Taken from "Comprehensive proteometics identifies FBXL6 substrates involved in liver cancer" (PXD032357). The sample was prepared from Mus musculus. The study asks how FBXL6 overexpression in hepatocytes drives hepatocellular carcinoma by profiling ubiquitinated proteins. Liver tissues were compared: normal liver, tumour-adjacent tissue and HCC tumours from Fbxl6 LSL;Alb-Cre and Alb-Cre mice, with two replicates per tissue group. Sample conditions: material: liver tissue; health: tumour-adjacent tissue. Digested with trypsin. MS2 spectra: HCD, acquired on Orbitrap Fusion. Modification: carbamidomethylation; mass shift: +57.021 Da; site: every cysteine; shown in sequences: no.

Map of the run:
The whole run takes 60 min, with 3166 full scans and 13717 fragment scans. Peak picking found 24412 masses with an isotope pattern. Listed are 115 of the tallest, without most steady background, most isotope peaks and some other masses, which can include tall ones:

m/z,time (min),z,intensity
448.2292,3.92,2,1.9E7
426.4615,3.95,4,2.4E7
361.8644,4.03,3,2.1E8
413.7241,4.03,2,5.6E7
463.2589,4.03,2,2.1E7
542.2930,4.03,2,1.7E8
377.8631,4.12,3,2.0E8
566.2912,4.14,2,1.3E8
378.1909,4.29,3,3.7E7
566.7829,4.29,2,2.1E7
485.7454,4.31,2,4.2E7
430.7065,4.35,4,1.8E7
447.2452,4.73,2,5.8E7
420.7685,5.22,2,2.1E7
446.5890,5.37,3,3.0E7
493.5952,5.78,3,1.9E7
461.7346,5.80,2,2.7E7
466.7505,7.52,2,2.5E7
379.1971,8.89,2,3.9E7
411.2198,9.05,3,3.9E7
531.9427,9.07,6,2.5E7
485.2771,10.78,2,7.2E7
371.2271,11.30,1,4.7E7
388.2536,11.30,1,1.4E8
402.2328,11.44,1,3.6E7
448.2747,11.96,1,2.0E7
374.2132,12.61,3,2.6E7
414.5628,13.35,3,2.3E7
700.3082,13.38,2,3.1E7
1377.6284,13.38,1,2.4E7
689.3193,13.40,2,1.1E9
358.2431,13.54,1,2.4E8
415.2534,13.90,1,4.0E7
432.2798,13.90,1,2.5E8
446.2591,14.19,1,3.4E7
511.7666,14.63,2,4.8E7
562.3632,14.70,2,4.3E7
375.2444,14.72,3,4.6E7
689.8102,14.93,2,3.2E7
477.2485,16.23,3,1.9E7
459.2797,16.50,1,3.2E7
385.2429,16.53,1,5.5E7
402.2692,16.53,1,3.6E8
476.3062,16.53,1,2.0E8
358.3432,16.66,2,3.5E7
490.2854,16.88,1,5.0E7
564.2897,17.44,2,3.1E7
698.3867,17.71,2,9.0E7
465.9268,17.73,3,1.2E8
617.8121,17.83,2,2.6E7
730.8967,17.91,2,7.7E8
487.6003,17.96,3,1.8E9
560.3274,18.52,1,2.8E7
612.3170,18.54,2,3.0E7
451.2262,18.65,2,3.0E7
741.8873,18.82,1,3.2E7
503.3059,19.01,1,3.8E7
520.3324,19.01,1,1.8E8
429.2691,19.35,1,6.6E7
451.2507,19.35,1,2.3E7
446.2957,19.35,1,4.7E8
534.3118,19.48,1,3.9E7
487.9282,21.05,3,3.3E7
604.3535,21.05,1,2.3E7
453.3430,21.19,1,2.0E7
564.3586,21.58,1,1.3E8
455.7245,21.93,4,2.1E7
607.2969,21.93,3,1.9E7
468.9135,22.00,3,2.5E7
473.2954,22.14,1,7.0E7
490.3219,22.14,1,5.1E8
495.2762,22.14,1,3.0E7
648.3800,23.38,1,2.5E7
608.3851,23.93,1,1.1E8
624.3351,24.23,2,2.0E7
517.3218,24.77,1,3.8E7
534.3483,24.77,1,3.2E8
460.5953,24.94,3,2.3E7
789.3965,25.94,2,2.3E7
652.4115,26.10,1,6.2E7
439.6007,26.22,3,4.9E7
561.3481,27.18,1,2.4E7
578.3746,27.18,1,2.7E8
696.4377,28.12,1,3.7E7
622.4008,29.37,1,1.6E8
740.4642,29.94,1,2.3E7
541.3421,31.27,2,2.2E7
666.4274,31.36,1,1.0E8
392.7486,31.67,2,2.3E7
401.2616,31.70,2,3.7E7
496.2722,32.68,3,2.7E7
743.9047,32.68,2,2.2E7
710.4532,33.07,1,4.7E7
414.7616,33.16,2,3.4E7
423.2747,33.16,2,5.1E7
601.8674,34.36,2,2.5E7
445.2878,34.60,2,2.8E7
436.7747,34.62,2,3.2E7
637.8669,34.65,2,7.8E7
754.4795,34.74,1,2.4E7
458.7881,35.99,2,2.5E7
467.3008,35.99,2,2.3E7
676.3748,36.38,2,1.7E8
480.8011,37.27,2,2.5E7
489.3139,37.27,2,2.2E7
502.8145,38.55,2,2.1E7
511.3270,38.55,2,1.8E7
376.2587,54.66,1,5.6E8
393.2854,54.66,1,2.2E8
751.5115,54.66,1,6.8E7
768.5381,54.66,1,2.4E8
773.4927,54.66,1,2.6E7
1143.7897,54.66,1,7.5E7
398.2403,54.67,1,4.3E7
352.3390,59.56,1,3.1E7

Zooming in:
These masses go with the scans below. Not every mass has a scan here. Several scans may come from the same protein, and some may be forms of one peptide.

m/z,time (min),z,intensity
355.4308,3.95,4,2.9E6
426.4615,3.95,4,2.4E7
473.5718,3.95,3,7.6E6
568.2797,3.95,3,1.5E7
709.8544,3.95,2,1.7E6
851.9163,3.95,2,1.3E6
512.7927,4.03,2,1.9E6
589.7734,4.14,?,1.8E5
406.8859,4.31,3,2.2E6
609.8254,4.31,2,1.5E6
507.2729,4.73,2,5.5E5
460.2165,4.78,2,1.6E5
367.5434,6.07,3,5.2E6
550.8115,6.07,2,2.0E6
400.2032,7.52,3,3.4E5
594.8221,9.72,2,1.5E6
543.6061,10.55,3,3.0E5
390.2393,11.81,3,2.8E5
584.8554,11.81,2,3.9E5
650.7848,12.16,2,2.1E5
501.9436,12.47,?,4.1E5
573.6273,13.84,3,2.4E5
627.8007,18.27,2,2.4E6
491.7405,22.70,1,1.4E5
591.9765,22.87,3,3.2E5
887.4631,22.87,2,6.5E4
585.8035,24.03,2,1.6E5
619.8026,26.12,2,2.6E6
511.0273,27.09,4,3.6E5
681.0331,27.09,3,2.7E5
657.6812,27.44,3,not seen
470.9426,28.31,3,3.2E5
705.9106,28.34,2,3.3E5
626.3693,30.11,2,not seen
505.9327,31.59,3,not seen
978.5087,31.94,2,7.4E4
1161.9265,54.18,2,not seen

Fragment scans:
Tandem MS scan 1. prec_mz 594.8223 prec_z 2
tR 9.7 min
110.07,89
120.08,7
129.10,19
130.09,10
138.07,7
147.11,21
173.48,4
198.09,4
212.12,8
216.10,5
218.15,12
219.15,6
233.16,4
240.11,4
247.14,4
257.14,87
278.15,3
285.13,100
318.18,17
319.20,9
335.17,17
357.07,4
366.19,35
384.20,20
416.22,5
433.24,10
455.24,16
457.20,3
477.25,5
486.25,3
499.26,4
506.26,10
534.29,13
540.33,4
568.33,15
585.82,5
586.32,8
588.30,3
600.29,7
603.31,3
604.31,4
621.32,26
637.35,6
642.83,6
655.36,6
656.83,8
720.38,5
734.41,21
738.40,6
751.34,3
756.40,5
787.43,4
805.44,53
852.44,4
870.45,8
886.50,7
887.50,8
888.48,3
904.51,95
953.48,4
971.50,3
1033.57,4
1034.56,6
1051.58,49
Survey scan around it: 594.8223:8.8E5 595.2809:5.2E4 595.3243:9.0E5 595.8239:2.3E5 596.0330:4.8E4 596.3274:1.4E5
Peak annotations:
Imm-H: 110.07
Imm-F: 120.08
y1-H2O: 129.10
y1-NH3: 130.09
y1: 147.11
internal-TN-H2O: 198.09
internal-TN: 216.10
y2: 218.15
internal-FV-CO: 219.15
internal-FV: 247.14
a2: 257.14
b2: 285.13
internal-FVA: 318.18
y3: 319.20
b3-H2O: 366.19
b3: 384.20
y4-NH3: 416.22
y4: 433.24
b4: 455.24
b9-H2O++: 477.25
b9++: 486.25
y5: 534.29
a5: 540.33
b5: 568.33
p-H2O++: 585.82
y6-H2O: 603.31
y6: 621.32
b6-H2O: 637.35
b6: 655.36
y7: 734.41
b7-H2O: 738.40
b7: 756.40
y8-H2O: 787.43
y8: 805.44
b8-H2O: 852.44
b8: 870.45
y9-H2O: 886.50
y9-H2O isotope: 887.50
y9: 904.51
b9-H2O: 953.48
b9: 971.50
y10-H2O: 1033.57
y10: 1051.58
Top hit: HFVALSTNTAK
Assignment confidence: almost certain
Protein: Glucose-6-phosphate isomerase (Gpi, P06745)

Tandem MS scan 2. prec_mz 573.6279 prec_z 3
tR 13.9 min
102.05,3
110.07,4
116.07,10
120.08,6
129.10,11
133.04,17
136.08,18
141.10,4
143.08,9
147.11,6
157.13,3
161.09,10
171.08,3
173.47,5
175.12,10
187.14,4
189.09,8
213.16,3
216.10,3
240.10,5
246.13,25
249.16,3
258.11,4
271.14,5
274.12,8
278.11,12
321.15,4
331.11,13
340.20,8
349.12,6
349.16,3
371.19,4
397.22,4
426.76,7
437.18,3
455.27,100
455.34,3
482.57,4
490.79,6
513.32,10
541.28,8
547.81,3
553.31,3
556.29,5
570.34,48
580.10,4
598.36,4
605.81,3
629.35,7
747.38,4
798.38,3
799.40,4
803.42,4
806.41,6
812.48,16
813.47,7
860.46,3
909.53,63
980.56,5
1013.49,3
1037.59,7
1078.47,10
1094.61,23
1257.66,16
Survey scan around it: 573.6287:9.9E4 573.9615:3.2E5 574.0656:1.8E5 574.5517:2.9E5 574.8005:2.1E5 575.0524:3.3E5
Peak annotations:
Imm-C(cam): 133.04
Imm-Y: 136.08
a2: 161.09
b2-H2O: 171.08
y1: 175.12
b2: 189.09
internal-CI-CO: 246.13
internal-CI: 274.12
internal-YGG: 278.11
b3-H2O: 331.11
internal-PK[+114.0429]: 340.20
b3: 349.12
internal-PK[+114.0429]G: 397.22
internal-CIY: 437.18
y7++: 455.27
y8++: 490.79
y4: 513.32
y10++: 547.81
y5-NH3: 553.31
y5: 570.34
y11++: 629.35
y6: 812.48
y7: 909.53
y8: 980.56
y9: 1037.59
y10: 1094.61
y11: 1257.66
Top hit: STCIYGGAPK[+114.0429]GPQIR
Assignment confidence: almost certain
Protein: Probable ATP-dependent RNA helicase DDX5 (Ddx5, Q61656) (or a close relative)

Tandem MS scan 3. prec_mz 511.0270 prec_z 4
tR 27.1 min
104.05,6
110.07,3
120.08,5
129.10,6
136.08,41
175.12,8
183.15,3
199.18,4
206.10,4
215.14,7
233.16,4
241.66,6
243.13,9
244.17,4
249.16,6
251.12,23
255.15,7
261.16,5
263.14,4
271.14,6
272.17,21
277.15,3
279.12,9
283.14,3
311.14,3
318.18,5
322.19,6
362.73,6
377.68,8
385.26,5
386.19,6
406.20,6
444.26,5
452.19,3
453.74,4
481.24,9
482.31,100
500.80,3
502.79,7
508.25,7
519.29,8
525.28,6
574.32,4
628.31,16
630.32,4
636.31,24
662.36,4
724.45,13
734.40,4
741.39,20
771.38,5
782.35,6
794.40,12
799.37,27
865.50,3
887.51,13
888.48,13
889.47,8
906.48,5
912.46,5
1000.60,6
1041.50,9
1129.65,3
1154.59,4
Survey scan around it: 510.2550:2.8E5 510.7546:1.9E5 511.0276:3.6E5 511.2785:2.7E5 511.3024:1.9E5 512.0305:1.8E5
Peak annotations:
Imm-H: 110.07
Imm-Y: 136.08
y1: 175.12
internal-LE-CO: 215.14
y4++: 241.66
internal-LE: 243.13
internal-YL-CO: 249.16
y2-NH3: 255.15
y2: 272.17
internal-YL: 277.15
b3: 322.19
y5++: 362.73
y3: 385.26
y6++: 444.26
internal-HGEQ: 452.19
y4: 482.31
y7++: 500.80
b5: 508.25
internal-LYK[+114.0429]: 519.29
b6: 636.31
y5: 724.45
a7: 771.38
b7-NH3: 782.35
b7: 799.37
y6: 887.51
b8: 912.46
y7: 1000.60
b9: 1041.50
y8: 1129.65
b10: 1154.59
Top hit: ALHGEQYLELYK[+114.0429]PLPR
Assignment confidence: almost certain
Protein: Peroxisomal multifunctional enzyme type 2 (Hsd17b4, P51660)

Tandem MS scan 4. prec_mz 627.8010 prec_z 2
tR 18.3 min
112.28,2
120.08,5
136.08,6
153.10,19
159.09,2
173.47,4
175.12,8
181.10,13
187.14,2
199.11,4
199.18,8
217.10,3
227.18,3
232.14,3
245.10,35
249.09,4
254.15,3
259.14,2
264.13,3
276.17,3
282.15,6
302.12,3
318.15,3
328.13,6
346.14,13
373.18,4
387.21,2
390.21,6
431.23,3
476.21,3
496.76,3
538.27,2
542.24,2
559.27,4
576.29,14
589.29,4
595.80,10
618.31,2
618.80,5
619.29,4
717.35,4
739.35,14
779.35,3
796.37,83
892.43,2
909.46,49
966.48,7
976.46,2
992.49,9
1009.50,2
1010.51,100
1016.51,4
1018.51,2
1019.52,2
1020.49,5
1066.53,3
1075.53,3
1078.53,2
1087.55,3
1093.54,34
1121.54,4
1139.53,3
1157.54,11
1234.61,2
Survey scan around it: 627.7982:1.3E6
Peak annotations:
Imm-Y: 136.08
Imm-W: 159.09
y1: 175.12
b2-CH4SO: 181.10
a2: 217.10
b2: 245.10
internal-M[+15.9949]T: 249.09
y2-NH3: 259.14
y2: 276.17
b3-CH4SO: 282.15
a3: 318.15
b3-H2O: 328.13
b3: 346.14
y3-NH3: 373.18
y3: 390.21
y8-H2O++: 496.76
y4-NH3: 559.27
y4: 576.29
p-CH4SO++: 595.80
p-NH3++: 619.29
y5: 739.35
y6-NH3: 779.35
y6: 796.37
y7-NH3: 892.43
y7: 909.46
y8-H2O: 992.49
y8: 1010.51
y9-CH4SO: 1093.54
y9-H2O: 1139.53
y9: 1157.54
Top hit: PM[+15.9949]TLGYWNTR
Assignment confidence: almost certain
Protein: Glutathione S-transferase Mu 3 (Gstm3, P19639)

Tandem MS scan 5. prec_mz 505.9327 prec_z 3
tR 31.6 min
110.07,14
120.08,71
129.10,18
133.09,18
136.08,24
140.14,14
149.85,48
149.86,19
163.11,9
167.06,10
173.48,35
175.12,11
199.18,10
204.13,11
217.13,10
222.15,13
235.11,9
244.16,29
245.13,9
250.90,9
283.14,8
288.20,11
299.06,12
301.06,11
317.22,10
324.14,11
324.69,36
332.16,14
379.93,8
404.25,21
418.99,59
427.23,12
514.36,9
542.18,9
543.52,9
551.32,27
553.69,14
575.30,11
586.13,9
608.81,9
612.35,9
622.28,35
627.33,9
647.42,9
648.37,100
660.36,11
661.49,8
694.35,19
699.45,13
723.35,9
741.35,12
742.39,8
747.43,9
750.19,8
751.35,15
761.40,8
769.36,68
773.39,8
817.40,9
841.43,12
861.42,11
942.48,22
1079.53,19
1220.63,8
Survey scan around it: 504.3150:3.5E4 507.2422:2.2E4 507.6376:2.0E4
Peak annotations:
Imm-F: 120.08
y1-H2O: 129.10
Imm-Y: 136.08
y2: 204.13
y3: 317.22
y6++: 324.69
internal-PFS: 332.16
y4: 404.25
y5: 551.32
b4: 622.28
y6: 648.37
y7: 747.43
b5-H2O: 751.35
b5: 769.36
Top hit: K[+114.0429]TDYFVPFSLGK
Assignment confidence: almost certain
Protein: Cytochrome P450 2C44 (Cyp2c23, E9Q5K4)

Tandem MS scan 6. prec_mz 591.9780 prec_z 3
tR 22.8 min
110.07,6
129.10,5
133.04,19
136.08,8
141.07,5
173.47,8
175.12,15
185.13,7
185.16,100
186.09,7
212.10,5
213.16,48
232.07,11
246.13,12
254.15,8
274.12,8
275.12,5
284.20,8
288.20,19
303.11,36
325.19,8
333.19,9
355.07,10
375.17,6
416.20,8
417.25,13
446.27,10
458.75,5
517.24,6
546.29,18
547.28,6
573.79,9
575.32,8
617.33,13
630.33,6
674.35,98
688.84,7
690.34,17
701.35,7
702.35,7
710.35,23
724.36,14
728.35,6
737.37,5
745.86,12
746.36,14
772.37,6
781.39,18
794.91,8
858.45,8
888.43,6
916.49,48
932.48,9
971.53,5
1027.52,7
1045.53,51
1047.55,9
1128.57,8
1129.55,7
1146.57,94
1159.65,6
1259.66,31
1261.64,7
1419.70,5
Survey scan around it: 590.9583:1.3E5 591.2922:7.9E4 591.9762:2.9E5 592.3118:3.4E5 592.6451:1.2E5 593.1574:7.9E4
Peak annotations:
Imm-C(cam): 133.04
y1: 175.12
internal-LA: 185.13
a2: 185.16
b2: 213.16
internal-AC: 232.07
internal-CL-CO: 246.13
internal-CL: 274.12
b3: 284.20
y2: 288.20
internal-AAC: 303.11
internal-CLT: 375.17
internal-LAAC: 416.20
y3: 417.25
y7++: 458.75
y4: 546.29
y9++: 573.79
y5: 617.33
y10++: 630.33
y6: 674.35
y11-H2O++: 701.35
y11++: 710.35
y12++: 745.86
y12++ isotope: 746.36
y13-H2O++: 772.37
y13++: 781.39
b8: 858.45
y7: 916.49
y8-H2O: 1027.52
y8: 1045.53
y9-H2O: 1128.57
y9-NH3: 1129.55
y9: 1146.57
y10: 1259.66
y11: 1419.70
Top hit: VLAACLTEK[+114.0429]GAEELR
Assignment confidence: almost certain
Protein: 17-beta-hydroxysteroid dehydrogenase type 6 (Hsd17b6, Q9R092) (or a close relative)

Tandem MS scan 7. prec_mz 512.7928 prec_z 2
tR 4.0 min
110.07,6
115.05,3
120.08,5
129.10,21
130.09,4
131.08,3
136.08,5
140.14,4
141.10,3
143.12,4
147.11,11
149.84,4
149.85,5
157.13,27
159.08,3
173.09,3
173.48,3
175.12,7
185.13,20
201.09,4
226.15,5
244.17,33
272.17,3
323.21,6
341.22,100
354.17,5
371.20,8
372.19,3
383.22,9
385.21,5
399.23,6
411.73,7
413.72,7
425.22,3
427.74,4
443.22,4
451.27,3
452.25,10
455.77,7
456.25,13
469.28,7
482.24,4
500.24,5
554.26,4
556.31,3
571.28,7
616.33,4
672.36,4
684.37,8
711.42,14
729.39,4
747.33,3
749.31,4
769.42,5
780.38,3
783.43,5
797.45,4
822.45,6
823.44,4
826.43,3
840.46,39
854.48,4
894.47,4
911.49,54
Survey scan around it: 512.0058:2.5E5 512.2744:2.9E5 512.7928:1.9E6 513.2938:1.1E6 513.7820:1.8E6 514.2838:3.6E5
Peak annotations:
y1-H2O: 129.10
y1-NH3: 130.09
y1: 147.11
a2: 157.13
internal-AE-CO: 173.09
b2: 185.13
internal-AE: 201.09
y2-H2O: 226.15
y2: 244.17
y3-H2O: 323.21
y3: 341.22
internal-EK[+114.0429]-H2O: 354.17
internal-K[+114.0429]Q: 371.20
internal-EK[+114.0429]: 372.19
y6-H2O++: 411.73
y4-H2O: 451.27
y4-NH3: 452.25
y7++: 456.25
y4: 469.28
internal-EK[+114.0429]Q-H2O: 482.24
internal-EK[+114.0429]Q: 500.24
b4: 556.31
b5: 684.37
y5: 711.42
y6-H2O: 822.45
y6-NH3: 823.44
y6: 840.46
y7-NH3: 894.47
y7: 911.49
Top hit: IAEK[+114.0429]QPPK
Assignment confidence: almost certain
Protein: Aldehyde oxidase 1 (Aox1, O54754)

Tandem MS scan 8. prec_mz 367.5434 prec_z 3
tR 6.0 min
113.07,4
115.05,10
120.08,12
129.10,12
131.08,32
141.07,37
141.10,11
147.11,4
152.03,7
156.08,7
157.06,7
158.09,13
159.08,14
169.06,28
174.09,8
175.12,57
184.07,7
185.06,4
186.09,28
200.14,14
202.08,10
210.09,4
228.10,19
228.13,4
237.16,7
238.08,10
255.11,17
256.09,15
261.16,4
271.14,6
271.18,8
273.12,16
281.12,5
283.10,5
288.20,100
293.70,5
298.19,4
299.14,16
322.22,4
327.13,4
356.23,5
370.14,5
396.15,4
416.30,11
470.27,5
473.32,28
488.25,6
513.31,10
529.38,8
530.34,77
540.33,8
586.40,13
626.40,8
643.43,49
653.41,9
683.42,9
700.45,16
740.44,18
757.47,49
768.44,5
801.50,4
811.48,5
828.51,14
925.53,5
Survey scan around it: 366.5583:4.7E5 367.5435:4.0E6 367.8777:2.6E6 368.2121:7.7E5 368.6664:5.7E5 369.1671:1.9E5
Peak annotations:
internal-SA-CO: 131.08
internal-SA-H2O: 141.07
a2: 158.09
internal-SA: 159.08
b2-NH3: 169.06
internal-NS-CO: 174.09
y1: 175.12
internal-NS-H2O: 184.07
b2: 186.09
internal-NL-CO: 200.14
internal-NS: 202.08
internal-NL: 228.13
b3-H2O: 255.11
b3-NH3: 256.09
y2-NH3: 271.18
b3: 273.12
y2: 288.20
b4-NH3: 327.13
internal-LK[+114.0429]: 356.23
internal-NLK[+114.0429]: 470.27
y3-NH3: 513.31
y3: 530.34
y4-NH3: 626.40
y4: 643.43
y5-NH3: 740.44
y5: 757.47
y6-NH3: 811.48
y6: 828.51
Top hit: ANSANLK[+114.0429]LR
Assignment confidence: almost certain
Protein: Glucose-6-phosphate isomerase (Gpi, P06745)

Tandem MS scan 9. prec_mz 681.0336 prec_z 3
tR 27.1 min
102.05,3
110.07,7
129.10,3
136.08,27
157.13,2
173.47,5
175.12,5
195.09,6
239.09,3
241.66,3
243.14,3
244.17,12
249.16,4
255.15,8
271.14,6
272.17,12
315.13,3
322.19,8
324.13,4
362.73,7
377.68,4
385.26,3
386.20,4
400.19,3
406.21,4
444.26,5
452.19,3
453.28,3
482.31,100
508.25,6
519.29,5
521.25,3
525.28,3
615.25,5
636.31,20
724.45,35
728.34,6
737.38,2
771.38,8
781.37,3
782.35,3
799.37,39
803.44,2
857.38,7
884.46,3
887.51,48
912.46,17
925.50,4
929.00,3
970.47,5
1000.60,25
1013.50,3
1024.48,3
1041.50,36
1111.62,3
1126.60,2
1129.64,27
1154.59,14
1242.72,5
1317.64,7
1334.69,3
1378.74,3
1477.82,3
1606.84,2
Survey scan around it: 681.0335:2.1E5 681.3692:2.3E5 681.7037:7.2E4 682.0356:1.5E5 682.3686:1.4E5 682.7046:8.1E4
The same neutral mass as scan 3, in a different charge state and at about the same time. The peaks in common include that scan's y4, y4++, y5, y5++, y6, y6++, y7 and y8.
Peak annotations:
Imm-E: 102.05
Imm-H: 110.07
Imm-Y: 136.08
a2: 157.13
y1: 175.12
internal-HG: 195.09
y4++: 241.66
y2-NH3: 255.15
y2: 272.17
internal-GEQ: 315.13
b3: 322.19
internal-HGE: 324.13
y5++: 362.73
y3: 385.26
b7++: 400.19
internal-YK[+114.0429]: 406.21
y6++: 444.26
internal-HGEQ: 452.19
internal-K[+114.0429]PL: 453.28
y4: 482.31
b5: 508.25
internal-LYK[+114.0429]: 519.29
b9++: 521.25
b6: 636.31
y5: 724.45
a7: 771.38
b7-H2O: 781.37
b7-NH3: 782.35
b7: 799.37
a8: 884.46
y6: 887.51
b8: 912.46
y7: 1000.60
a9: 1013.50
b9-NH3: 1024.48
b9: 1041.50
y8-H2O: 1111.62
a10: 1126.60
y8: 1129.64
b10: 1154.59
y9: 1242.72
b11: 1317.64
Top hit: ALHGEQYLELYK[+114.0429]PLPR
Assignment confidence: almost certain
Protein: Peroxisomal multifunctional enzyme type 2 (Hsd17b4, P51660)

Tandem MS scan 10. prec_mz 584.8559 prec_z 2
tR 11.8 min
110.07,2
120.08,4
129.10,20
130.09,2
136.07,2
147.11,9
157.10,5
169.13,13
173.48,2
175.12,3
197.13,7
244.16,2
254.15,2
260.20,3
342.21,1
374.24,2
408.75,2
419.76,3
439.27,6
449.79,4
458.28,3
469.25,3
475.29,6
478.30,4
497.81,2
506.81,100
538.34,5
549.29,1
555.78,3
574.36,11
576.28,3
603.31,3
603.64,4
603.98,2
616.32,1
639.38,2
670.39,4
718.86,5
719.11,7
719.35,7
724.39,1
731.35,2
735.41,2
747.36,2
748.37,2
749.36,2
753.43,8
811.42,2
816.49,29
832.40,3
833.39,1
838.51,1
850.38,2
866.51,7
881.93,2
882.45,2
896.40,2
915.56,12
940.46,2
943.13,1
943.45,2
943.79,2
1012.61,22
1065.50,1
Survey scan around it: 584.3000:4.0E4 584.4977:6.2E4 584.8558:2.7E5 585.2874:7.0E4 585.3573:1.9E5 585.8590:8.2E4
Peak annotations:
a2: 129.10
y1-NH3: 130.09
y1: 147.11
b2: 157.10
internal-VP-CO: 169.13
internal-VP: 197.13
b3: 254.15
y2: 260.20
internal-VK[+114.0429]: 342.21
y3: 374.24
y6++: 408.75
internal-PVK[+114.0429]: 439.27
y7++: 458.28
y4: 475.29
y8-H2O++: 497.81
y8++: 506.81
internal-VPVK[+114.0429]: 538.34
y5: 574.36
internal-PVK[+114.0429]VT: 639.38
internal-PVK[+114.0429]VTN: 753.43
y6: 816.49
y7: 915.56
y8: 1012.61
Top hit: GVPVK[+114.0429]VTNIK
Assignment confidence: almost certain
Protein: Argininosuccinate synthase (Ass1, P16460)

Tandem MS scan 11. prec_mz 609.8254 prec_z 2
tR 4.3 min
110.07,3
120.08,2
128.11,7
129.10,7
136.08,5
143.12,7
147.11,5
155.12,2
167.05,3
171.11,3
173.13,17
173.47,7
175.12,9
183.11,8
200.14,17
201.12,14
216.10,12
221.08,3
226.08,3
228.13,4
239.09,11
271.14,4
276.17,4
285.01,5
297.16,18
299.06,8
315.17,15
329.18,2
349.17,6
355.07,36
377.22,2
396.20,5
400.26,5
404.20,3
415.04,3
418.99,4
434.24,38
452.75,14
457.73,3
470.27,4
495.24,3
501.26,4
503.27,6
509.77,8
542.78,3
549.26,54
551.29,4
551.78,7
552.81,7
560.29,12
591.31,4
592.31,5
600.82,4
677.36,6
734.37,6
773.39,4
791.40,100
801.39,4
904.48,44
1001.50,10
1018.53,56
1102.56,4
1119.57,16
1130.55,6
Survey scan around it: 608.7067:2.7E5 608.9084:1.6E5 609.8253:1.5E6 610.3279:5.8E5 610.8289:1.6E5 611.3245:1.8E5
Peak annotations:
a2: 173.13
y1: 175.12
b2-H2O: 183.11
internal-NI-CO: 200.14
b2: 201.12
internal-TN: 216.10
internal-NI: 228.13
y2: 276.17
b3-H2O: 297.16
b3: 315.17
internal-TNI: 329.18
y3: 377.22
y6++: 396.20
y4: 434.24
y7++: 452.75
internal-NIK[+114.0429]: 470.27
y8-NH3++: 501.26
y8++: 509.77
y5: 549.26
y9-H2O++: 551.29
y9-NH3++: 551.78
y9++: 560.29
p-H2O++: 600.82
y6-H2O: 773.39
y6: 791.40
y7: 904.48
y8-NH3: 1001.50
y8: 1018.53
y9-NH3: 1102.56
y9: 1119.57
Top hit: VTNIK[+114.0429]DGTTR
Assignment confidence: almost certain
Protein: Argininosuccinate synthase (Ass1, P16460)

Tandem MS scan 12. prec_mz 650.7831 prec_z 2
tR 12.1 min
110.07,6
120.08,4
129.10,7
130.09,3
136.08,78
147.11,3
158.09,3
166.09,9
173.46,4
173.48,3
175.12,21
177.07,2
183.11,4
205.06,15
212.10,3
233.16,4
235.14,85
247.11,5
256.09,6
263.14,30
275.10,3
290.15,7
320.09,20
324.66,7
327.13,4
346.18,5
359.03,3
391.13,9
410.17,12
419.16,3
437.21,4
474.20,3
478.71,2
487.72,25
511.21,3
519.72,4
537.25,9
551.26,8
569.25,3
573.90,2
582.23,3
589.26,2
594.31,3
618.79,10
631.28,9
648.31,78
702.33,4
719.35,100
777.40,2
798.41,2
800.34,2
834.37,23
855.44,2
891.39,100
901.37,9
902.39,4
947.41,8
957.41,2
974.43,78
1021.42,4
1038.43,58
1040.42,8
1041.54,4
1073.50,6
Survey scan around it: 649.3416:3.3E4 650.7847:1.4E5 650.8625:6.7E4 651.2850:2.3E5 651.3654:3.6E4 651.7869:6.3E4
Peak annotations:
Imm-F: 120.08
Imm-Y: 136.08
y1-NH3: 158.09
y1: 175.12
internal-M[+15.9949]G-CO: 177.07
internal-M[+15.9949]G: 205.06
internal-PN: 212.10
a2: 235.14
internal-VM[+15.9949]: 247.11
b2: 263.14
y2: 290.15
internal-M[+15.9949]GD: 320.09
y5++: 324.66
b3-CH4SO: 346.18
internal-M[+15.9949]GDA: 391.13
b3: 410.17
internal-VM[+15.9949]GD: 419.16
y3: 437.21
internal-PNFD: 474.20
y9-CH4SO++: 487.72
y9++: 519.72
y10-CH4SO++: 537.25
y4: 551.26
y10++: 569.25
b5: 582.23
b6-CH4SO: 589.26
p-CH4SO++: 618.79
y5-NH3: 631.28
y5: 648.31
y6: 719.35
y7: 834.37
y8: 891.39
y9-CH4SO: 974.43
y9: 1038.43
y10-CH4SO: 1073.50
Top hit: YVM[+15.9949]GDAPNFDR
Assignment confidence: almost certain
Protein: Glutathione S-transferase Mu 3 (Gstm3, P19639)

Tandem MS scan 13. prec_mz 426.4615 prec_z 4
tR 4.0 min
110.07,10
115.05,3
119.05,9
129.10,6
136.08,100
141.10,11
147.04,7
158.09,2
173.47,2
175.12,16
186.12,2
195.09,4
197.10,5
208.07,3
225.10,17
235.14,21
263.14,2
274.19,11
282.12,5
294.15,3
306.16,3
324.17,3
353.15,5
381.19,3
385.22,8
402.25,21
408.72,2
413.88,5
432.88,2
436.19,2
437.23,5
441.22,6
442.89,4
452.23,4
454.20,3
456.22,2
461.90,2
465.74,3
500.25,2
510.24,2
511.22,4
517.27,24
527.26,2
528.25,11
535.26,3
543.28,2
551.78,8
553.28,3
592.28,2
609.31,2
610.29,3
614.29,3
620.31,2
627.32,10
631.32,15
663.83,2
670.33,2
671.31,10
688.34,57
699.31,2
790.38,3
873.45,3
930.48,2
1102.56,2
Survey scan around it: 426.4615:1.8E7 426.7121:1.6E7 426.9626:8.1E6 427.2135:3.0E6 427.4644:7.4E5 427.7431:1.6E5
Peak annotations:
Imm-H: 110.07
Imm-Y: 136.08
y1-NH3: 158.09
y1: 175.12
internal-HG: 195.09
internal-SH-CO: 197.10
internal-SH: 225.10
a2: 235.14
b2: 263.14
y2: 274.19
internal-SHG: 282.12
internal-VSH-H2O: 306.16
internal-VSH: 324.17
internal-SHGA: 353.15
internal-VSHG: 381.19
y3-NH3: 385.22
y3: 402.25
y7++: 465.74
y4-NH3: 500.25
b14+++: 510.24
y4: 517.27
b10-NH3++: 528.25
y5-NH3: 614.29
y5: 631.32
y6-H2O: 670.33
y6-NH3: 671.31
y6: 688.34
y7: 930.48
Top hit: YVSHGATGK[+114.0429]GNDQVR
Assignment confidence: almost certain
Protein: Argininosuccinate synthase (Ass1, P16460)

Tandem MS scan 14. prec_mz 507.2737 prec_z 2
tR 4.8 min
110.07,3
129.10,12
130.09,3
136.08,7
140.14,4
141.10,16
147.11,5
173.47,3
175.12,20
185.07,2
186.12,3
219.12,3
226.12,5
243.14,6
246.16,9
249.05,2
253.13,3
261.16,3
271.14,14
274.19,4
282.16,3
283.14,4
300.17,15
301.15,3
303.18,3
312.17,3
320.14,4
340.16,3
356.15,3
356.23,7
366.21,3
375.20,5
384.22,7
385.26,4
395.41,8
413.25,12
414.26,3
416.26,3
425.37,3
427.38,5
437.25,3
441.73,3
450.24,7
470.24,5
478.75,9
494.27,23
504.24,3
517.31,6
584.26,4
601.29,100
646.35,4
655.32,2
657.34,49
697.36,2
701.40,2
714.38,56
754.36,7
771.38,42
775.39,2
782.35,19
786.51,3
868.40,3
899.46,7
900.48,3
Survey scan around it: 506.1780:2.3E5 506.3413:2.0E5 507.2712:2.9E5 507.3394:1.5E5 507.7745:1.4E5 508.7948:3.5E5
Peak annotations:
y1: 175.12
y2: 246.16
b2-H2O: 282.16
b2-NH3: 283.14
b2: 300.17
y5++: 301.15
internal-PEE: 356.15
internal-K[+114.0429]L: 356.23
y3: 375.20
a3: 385.26
b3: 413.25
y4: 504.24
y5-NH3: 584.26
y5: 601.29
y6: 714.38
Top hit: GK[+114.0429]LPEEAR
Assignment confidence: almost certain
Protein: Glucose-6-phosphate isomerase (Gpi, P06745)

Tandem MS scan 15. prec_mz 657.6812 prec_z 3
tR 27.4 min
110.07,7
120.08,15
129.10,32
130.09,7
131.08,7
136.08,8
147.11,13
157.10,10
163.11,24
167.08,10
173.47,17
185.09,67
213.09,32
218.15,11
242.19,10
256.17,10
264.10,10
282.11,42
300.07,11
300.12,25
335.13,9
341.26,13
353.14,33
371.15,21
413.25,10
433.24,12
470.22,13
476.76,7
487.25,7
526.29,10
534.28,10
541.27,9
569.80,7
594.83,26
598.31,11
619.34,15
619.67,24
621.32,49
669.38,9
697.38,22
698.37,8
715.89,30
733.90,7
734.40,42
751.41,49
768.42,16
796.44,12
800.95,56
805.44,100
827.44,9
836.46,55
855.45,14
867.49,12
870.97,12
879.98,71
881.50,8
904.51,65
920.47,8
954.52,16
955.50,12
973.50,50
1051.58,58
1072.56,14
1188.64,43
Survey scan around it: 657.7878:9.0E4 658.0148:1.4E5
Relative to scan 1, the neutral mass is about 782.39 Da heavier. Shared peaks include scan 1's y2, y4, y5, y6, y7, y8, y9 and y10.
Peak annotations:
Imm-H: 110.07
Imm-F: 120.08
y1-H2O: 129.10
y1-NH3: 130.09
y1: 147.11
a2: 185.09
b2: 213.09
y2: 218.15
b3-H2O: 282.11
b3: 300.12
b4-H2O: 353.14
b4: 371.15
internal-VAK[+114.0429]: 413.25
y4: 433.24
b5: 470.22
y10++: 526.29
y5: 534.28
y11++: 594.83
internal-AK[+114.0429]HF: 598.31
y17+++: 619.34
y17+++ isotope: 619.67
y6: 621.32
y12++: 715.89
y7: 734.40
y13++: 751.41
y14++: 800.95
y8: 805.44
y15++: 836.46
y16-H2O++: 870.97
y16++: 879.98
y9: 904.51
y10: 1051.58
y11: 1188.64
Top hit: DPSAVAK[+114.0429]HFVALSTNTAK
Assignment confidence: almost certain
Protein: Glucose-6-phosphate isomerase (Gpi, P06745)

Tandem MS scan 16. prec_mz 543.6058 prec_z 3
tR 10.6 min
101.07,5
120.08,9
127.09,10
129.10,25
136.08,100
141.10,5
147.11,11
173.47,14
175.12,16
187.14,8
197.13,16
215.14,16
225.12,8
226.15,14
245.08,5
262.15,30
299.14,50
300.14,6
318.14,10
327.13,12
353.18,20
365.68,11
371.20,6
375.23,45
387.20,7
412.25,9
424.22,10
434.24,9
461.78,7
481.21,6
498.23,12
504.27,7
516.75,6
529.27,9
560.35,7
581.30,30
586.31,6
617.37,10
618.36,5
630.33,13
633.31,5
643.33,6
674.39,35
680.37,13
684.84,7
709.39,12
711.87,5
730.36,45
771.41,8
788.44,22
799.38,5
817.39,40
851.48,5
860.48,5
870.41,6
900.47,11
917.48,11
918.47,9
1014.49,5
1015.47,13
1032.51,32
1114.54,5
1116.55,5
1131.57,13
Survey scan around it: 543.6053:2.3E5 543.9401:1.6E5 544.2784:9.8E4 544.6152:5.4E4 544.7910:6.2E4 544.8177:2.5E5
Peak annotations:
Imm-Q: 101.07
y1-H2O: 129.10
y1: 147.11
a2: 215.14
b2-H2O: 225.12
b3-H2O: 353.18
y6++: 365.68
internal-AGK[+114.0429]: 371.20
internal-GK[+114.0429]S: 387.20
b4-H2O: 424.22
y4: 504.27
y5: 633.31
y12-H2O++: 684.84
y6: 730.36
y7-H2O: 799.38
y7: 817.39
y9: 1116.55
Top hit: ELQAAGK[+114.0429]SPEDLEK
Assignment confidence: highly likely
Protein: Glucose-6-phosphate isomerase (Gpi, P06745)

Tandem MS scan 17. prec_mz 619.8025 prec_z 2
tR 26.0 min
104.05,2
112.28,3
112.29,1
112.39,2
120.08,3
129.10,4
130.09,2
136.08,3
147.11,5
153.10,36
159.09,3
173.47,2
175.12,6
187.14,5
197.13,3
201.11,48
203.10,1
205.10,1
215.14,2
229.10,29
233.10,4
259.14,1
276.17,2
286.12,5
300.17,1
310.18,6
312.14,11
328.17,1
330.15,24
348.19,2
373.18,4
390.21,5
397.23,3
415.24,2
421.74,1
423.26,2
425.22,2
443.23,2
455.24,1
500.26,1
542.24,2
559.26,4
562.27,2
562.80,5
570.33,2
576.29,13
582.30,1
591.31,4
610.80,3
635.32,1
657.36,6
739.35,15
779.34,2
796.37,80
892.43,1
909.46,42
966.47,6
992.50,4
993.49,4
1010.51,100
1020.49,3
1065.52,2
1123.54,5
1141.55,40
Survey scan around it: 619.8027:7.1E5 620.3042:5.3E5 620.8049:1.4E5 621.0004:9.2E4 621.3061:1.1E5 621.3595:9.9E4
Relative to scan 4, the neutral mass is about 16.00 Da lighter. Shared peaks include scan 4's y1, y2, y3, y4, y5, y6, y7 and y8. Moved by the same mass: scan 4's b2 to 229.10, b3 to 330.15, y9 to 1141.55.
Peak annotations:
Imm-M: 104.05
Imm-Y: 136.08
Imm-W: 159.09
y1: 175.12
internal-TL-CO: 187.14
internal-TL-H2O: 197.13
a2: 201.11
internal-MT-CO: 205.10
internal-TL: 215.14
b2: 229.10
internal-MT: 233.10
y2-NH3: 259.14
y2: 276.17
b3-H2O: 312.14
b3: 330.15
y3-NH3: 373.18
y3: 390.21
a4: 415.24
b4-H2O: 425.22
b4: 443.23
y7++: 455.24
y4-NH3: 559.26
y9-H2O++: 562.27
y4: 576.29
p-H2O++: 610.80
y5: 739.35
y6-NH3: 779.34
y6: 796.37
y7-NH3: 892.43
y7: 909.46
y8-H2O: 992.50
y8-NH3: 993.49
y8: 1010.51
y9-H2O: 1123.54
y9: 1141.55
Top hit: PMTLGYWNTR
Assignment confidence: almost certain
Protein: Glutathione S-transferase Mu 3 (Gstm3, P19639)

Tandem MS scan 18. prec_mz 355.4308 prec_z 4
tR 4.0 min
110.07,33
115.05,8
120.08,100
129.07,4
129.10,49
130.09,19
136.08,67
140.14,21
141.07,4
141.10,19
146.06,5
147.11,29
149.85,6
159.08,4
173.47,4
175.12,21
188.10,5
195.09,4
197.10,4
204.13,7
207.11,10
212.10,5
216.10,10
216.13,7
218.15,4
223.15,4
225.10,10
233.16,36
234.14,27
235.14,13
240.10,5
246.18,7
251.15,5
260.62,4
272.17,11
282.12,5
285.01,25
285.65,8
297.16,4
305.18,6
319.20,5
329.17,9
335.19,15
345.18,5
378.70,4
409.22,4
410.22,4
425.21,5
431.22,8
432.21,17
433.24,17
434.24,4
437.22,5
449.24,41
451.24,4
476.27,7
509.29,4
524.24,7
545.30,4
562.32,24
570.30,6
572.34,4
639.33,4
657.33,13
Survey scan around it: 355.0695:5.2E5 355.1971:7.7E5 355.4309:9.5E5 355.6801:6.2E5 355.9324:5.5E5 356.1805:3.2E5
Peak annotations:
Imm-H: 110.07
y1-H2O: 129.10
y1-NH3: 130.09
Imm-Y: 136.08
y1: 147.11
a2: 159.08
y2: 204.13
b3-H2O: 240.10
y6++: 285.65
y3: 305.18
y7++: 329.17
y8++: 378.70
b7++: 425.21
y5: 433.24
y9-H2O++: 451.24
y6: 570.30
y7-H2O: 639.33
y7: 657.33
Top hit: EGAK[+114.0429]YVSHGATGK
Assignment confidence: almost certain
Protein: Argininosuccinate synthase (Ass1, P16460)

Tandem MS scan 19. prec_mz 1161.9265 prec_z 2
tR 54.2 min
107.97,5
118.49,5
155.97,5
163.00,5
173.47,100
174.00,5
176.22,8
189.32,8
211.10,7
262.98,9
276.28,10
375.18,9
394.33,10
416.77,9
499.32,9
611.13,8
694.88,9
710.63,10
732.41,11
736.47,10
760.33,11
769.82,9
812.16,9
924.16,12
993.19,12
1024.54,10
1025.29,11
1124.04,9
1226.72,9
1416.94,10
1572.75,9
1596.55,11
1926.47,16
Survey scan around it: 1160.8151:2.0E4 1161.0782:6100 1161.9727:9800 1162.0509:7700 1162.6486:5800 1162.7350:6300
Peak annotations: -
Top hit: unidentified

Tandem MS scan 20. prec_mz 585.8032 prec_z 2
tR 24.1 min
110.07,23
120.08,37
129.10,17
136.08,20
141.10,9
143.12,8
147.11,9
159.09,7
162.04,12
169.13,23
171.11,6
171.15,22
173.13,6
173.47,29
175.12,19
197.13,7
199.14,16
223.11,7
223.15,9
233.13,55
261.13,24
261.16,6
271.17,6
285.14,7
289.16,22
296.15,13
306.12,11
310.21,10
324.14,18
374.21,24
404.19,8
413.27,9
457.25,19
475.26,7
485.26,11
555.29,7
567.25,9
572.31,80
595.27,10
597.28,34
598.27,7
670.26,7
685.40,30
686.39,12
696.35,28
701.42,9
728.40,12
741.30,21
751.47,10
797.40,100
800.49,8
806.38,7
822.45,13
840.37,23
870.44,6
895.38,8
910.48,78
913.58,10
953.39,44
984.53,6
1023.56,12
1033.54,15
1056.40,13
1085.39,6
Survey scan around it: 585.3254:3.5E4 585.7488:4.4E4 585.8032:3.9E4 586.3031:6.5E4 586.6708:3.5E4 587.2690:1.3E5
Peak annotations:
Imm-Y: 136.08
y1: 175.12
b2-CH4SO: 197.13
a2: 233.13
b2: 261.13
b3-CH4SO: 310.21
b3: 374.21
b4-H2O: 457.25
b4: 475.26
y4: 597.28
y5: 696.35
y6: 797.40
y7: 910.48
y8: 1023.56
Top hit: M[+15.9949]LLTVYCVR
Assignment confidence: almost certain
Protein: Protein DDI1 homolog 2 (Ddi2, A2ADY9) (or a close relative)

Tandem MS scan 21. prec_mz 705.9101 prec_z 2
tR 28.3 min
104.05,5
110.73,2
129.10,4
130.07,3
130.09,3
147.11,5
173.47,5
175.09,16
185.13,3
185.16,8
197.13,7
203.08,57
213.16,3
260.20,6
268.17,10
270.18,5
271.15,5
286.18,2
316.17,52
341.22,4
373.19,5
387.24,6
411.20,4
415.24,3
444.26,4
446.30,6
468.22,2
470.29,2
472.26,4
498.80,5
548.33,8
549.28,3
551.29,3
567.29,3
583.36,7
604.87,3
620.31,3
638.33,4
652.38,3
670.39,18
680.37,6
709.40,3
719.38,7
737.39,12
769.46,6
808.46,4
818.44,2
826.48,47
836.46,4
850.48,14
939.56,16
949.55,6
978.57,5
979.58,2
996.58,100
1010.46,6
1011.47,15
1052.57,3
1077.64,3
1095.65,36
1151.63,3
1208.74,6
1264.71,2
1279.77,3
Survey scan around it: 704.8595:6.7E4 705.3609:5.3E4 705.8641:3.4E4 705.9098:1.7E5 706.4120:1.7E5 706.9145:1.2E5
Peak annotations:
Imm-M: 104.05
y1-H2O: 129.10
y1-NH3: 130.09
y1: 147.11
a2: 175.09
internal-AL: 185.13
internal-LV-CO: 185.16
b2: 203.08
internal-LV: 213.16
y2: 260.20
internal-LVG: 270.18
b3: 316.17
internal-ALVG: 341.22
a4: 387.24
internal-VSHS: 411.20
b4: 415.24
a5: 444.26
y4: 446.30
y9++: 470.29
b5: 472.26
y10++: 498.80
y11++: 548.33
y5: 583.36
y12++: 604.87
y6-H2O: 652.38
y6: 670.39
y7: 769.46
y8-H2O: 808.46
y8: 826.48
y9: 939.56
y10-H2O: 978.57
y10: 996.58
y11-H2O: 1077.64
y11: 1095.65
b12: 1151.63
y12: 1208.74
b13: 1264.71
y13: 1279.77
Top hit: MALVGLGVSHSVLK
Assignment confidence: almost certain
Protein: Cytochrome b-c1 complex subunit 2, mitochondrial (Uqcrc2, Q9DB77)

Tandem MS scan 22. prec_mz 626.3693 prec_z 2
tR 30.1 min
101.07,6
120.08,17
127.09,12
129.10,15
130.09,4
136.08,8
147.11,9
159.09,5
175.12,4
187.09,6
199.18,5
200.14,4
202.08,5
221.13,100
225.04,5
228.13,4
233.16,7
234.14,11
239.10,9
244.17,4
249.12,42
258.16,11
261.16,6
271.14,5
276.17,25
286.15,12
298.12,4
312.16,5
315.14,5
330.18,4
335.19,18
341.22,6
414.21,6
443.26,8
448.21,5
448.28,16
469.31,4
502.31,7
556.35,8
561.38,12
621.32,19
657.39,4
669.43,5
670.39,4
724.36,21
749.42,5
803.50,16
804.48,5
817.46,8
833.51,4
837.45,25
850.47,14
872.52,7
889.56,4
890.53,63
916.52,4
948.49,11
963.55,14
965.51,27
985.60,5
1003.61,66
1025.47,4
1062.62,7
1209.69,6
Peak annotations:
Imm-F: 120.08
y1-H2O: 129.10
y1-NH3: 130.09
y1: 147.11
a2: 221.13
internal-FL-CO: 233.16
y2: 234.14
b2: 249.12
internal-FL: 261.16
internal-SK[+114.0429]: 330.18
y3: 335.19
internal-LSK[+114.0429]: 443.26
y4: 448.28
internal-K[+114.0429]IL: 469.31
y8++: 502.31
internal-LSK[+114.0429]I: 556.35
y6: 803.50
y7-H2O: 872.52
y7: 890.53
y8-H2O: 985.60
y8: 1003.61
Top hit: TFLSK[+114.0429]ILTSK
Assignment confidence: almost certain
Protein: C-Maf-inducing protein (Cmip, Q9D486)
Looks chimeric with: VWQLYIGDTR (2+, m/z 625.83): y1 175.12, y2 276.17, b2 286.15, b3 414.21, y4 448.21, y6 724.36, y7 837.45, y8 965.51

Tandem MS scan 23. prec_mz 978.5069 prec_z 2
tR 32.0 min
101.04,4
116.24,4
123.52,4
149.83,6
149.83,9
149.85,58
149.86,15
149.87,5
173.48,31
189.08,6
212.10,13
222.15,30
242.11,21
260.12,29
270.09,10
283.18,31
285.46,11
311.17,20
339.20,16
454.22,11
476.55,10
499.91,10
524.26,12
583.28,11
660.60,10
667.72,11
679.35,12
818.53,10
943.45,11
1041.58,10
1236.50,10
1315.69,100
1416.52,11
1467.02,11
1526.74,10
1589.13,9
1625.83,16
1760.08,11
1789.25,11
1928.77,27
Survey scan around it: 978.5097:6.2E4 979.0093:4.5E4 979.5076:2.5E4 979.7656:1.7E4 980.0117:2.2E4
Peak annotations:
b2: 189.08
internal-PGG: 212.10
b3-H2O: 242.11
b3: 260.12
internal-PGGV: 311.17
internal-PLQ: 339.20
y11: 1315.69
y15: 1625.83
Top hit: TSAAPGGVPLQPQDLEFTK
Assignment confidence: about even
Protein: Cytochrome b-c1 complex subunit 2, mitochondrial (Uqcrc2, Q9DB77), if the peptide is right

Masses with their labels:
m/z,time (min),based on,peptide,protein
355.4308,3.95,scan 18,EGAK[+114.0429]YVSHGATGK,Ass1
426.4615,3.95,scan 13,YVSHGATGK[+114.0429]GNDQVR,Ass1
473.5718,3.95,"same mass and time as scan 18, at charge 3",EGAK[+114.0429]YVSHGATGK,Ass1
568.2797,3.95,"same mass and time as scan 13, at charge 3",YVSHGATGK[+114.0429]GNDQVR,Ass1
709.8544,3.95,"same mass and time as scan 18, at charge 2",EGAK[+114.0429]YVSHGATGK,Ass1
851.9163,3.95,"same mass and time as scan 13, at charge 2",YVSHGATGK[+114.0429]GNDQVR,Ass1
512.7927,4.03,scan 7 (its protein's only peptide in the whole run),IAEK[+114.0429]QPPK,Aox1 (rests on one peptide)
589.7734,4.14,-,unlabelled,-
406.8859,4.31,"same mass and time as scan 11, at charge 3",VTNIK[+114.0429]DGTTR,Ass1
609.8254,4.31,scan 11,VTNIK[+114.0429]DGTTR,Ass1
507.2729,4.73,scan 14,GK[+114.0429]LPEEAR,Gpi
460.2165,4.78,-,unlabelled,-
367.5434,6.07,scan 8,ANSANLK[+114.0429]LR,Gpi
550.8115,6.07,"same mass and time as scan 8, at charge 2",ANSANLK[+114.0429]LR,Gpi
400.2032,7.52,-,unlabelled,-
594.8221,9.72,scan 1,HFVALSTNTAK,Gpi
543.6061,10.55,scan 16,ELQAAGK[+114.0429]SPEDLEK,Gpi
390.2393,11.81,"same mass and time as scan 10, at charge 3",GVPVK[+114.0429]VTNIK,Ass1
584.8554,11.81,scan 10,GVPVK[+114.0429]VTNIK,Ass1
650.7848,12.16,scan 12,YVM[+15.9949]GDAPNFDR,Gstm3
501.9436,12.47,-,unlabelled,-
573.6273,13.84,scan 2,STCIYGGAPK[+114.0429]GPQIR,Ddx5 (or a close relative)
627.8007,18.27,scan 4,PM[+15.9949]TLGYWNTR,Gstm3
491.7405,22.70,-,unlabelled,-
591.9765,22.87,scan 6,VLAACLTEK[+114.0429]GAEELR,Hsd17b6 (or a close relative)
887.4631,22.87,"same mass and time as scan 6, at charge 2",VLAACLTEK[+114.0429]GAEELR,Hsd17b6 (or a close relative)
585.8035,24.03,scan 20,M[+15.9949]LLTVYCVR,Ddi2 (or a close relative)
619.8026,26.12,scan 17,PMTLGYWNTR,Gstm3
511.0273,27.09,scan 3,ALHGEQYLELYK[+114.0429]PLPR,Hsd17b4
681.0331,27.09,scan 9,ALHGEQYLELYK[+114.0429]PLPR,Hsd17b4
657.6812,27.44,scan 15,DPSAVAK[+114.0429]HFVALSTNTAK,Gpi
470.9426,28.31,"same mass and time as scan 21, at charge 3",MALVGLGVSHSVLK,Uqcrc2
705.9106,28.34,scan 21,MALVGLGVSHSVLK,Uqcrc2
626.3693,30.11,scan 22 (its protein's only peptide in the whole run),TFLSK[+114.0429]ILTSK,Cmip (rests on one peptide)
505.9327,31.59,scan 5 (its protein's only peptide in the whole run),K[+114.0429]TDYFVPFSLGK,Cyp2c23 (rests on one peptide)
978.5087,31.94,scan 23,TSAAPGGVPLQPQDLEFTK (uncertain),"Uqcrc2, if the peptide is right"
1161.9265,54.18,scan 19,unlabelled,-

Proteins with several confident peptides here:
- Scans 1, 8, 14, 15 and 16: 5 peptides of Glucose-6-phosphate isomerase (Gpi, P06745). These scans cover residues 19-27, 235-252, 439-446 and 448-461 of its 558 residues.
- Scans 4, 12 and 17: 2 peptides of Glutathione S-transferase Mu 3 (Gstm3, P19639). These scans cover residues 2-11 and 33-43 of its 218 residues.
- Scans 10, 11, 13 and 18: 4 peptides of Argininosuccinate synthase (Ass1, P16460). These scans cover residues 109-127 and 230-244 of its 412 residues.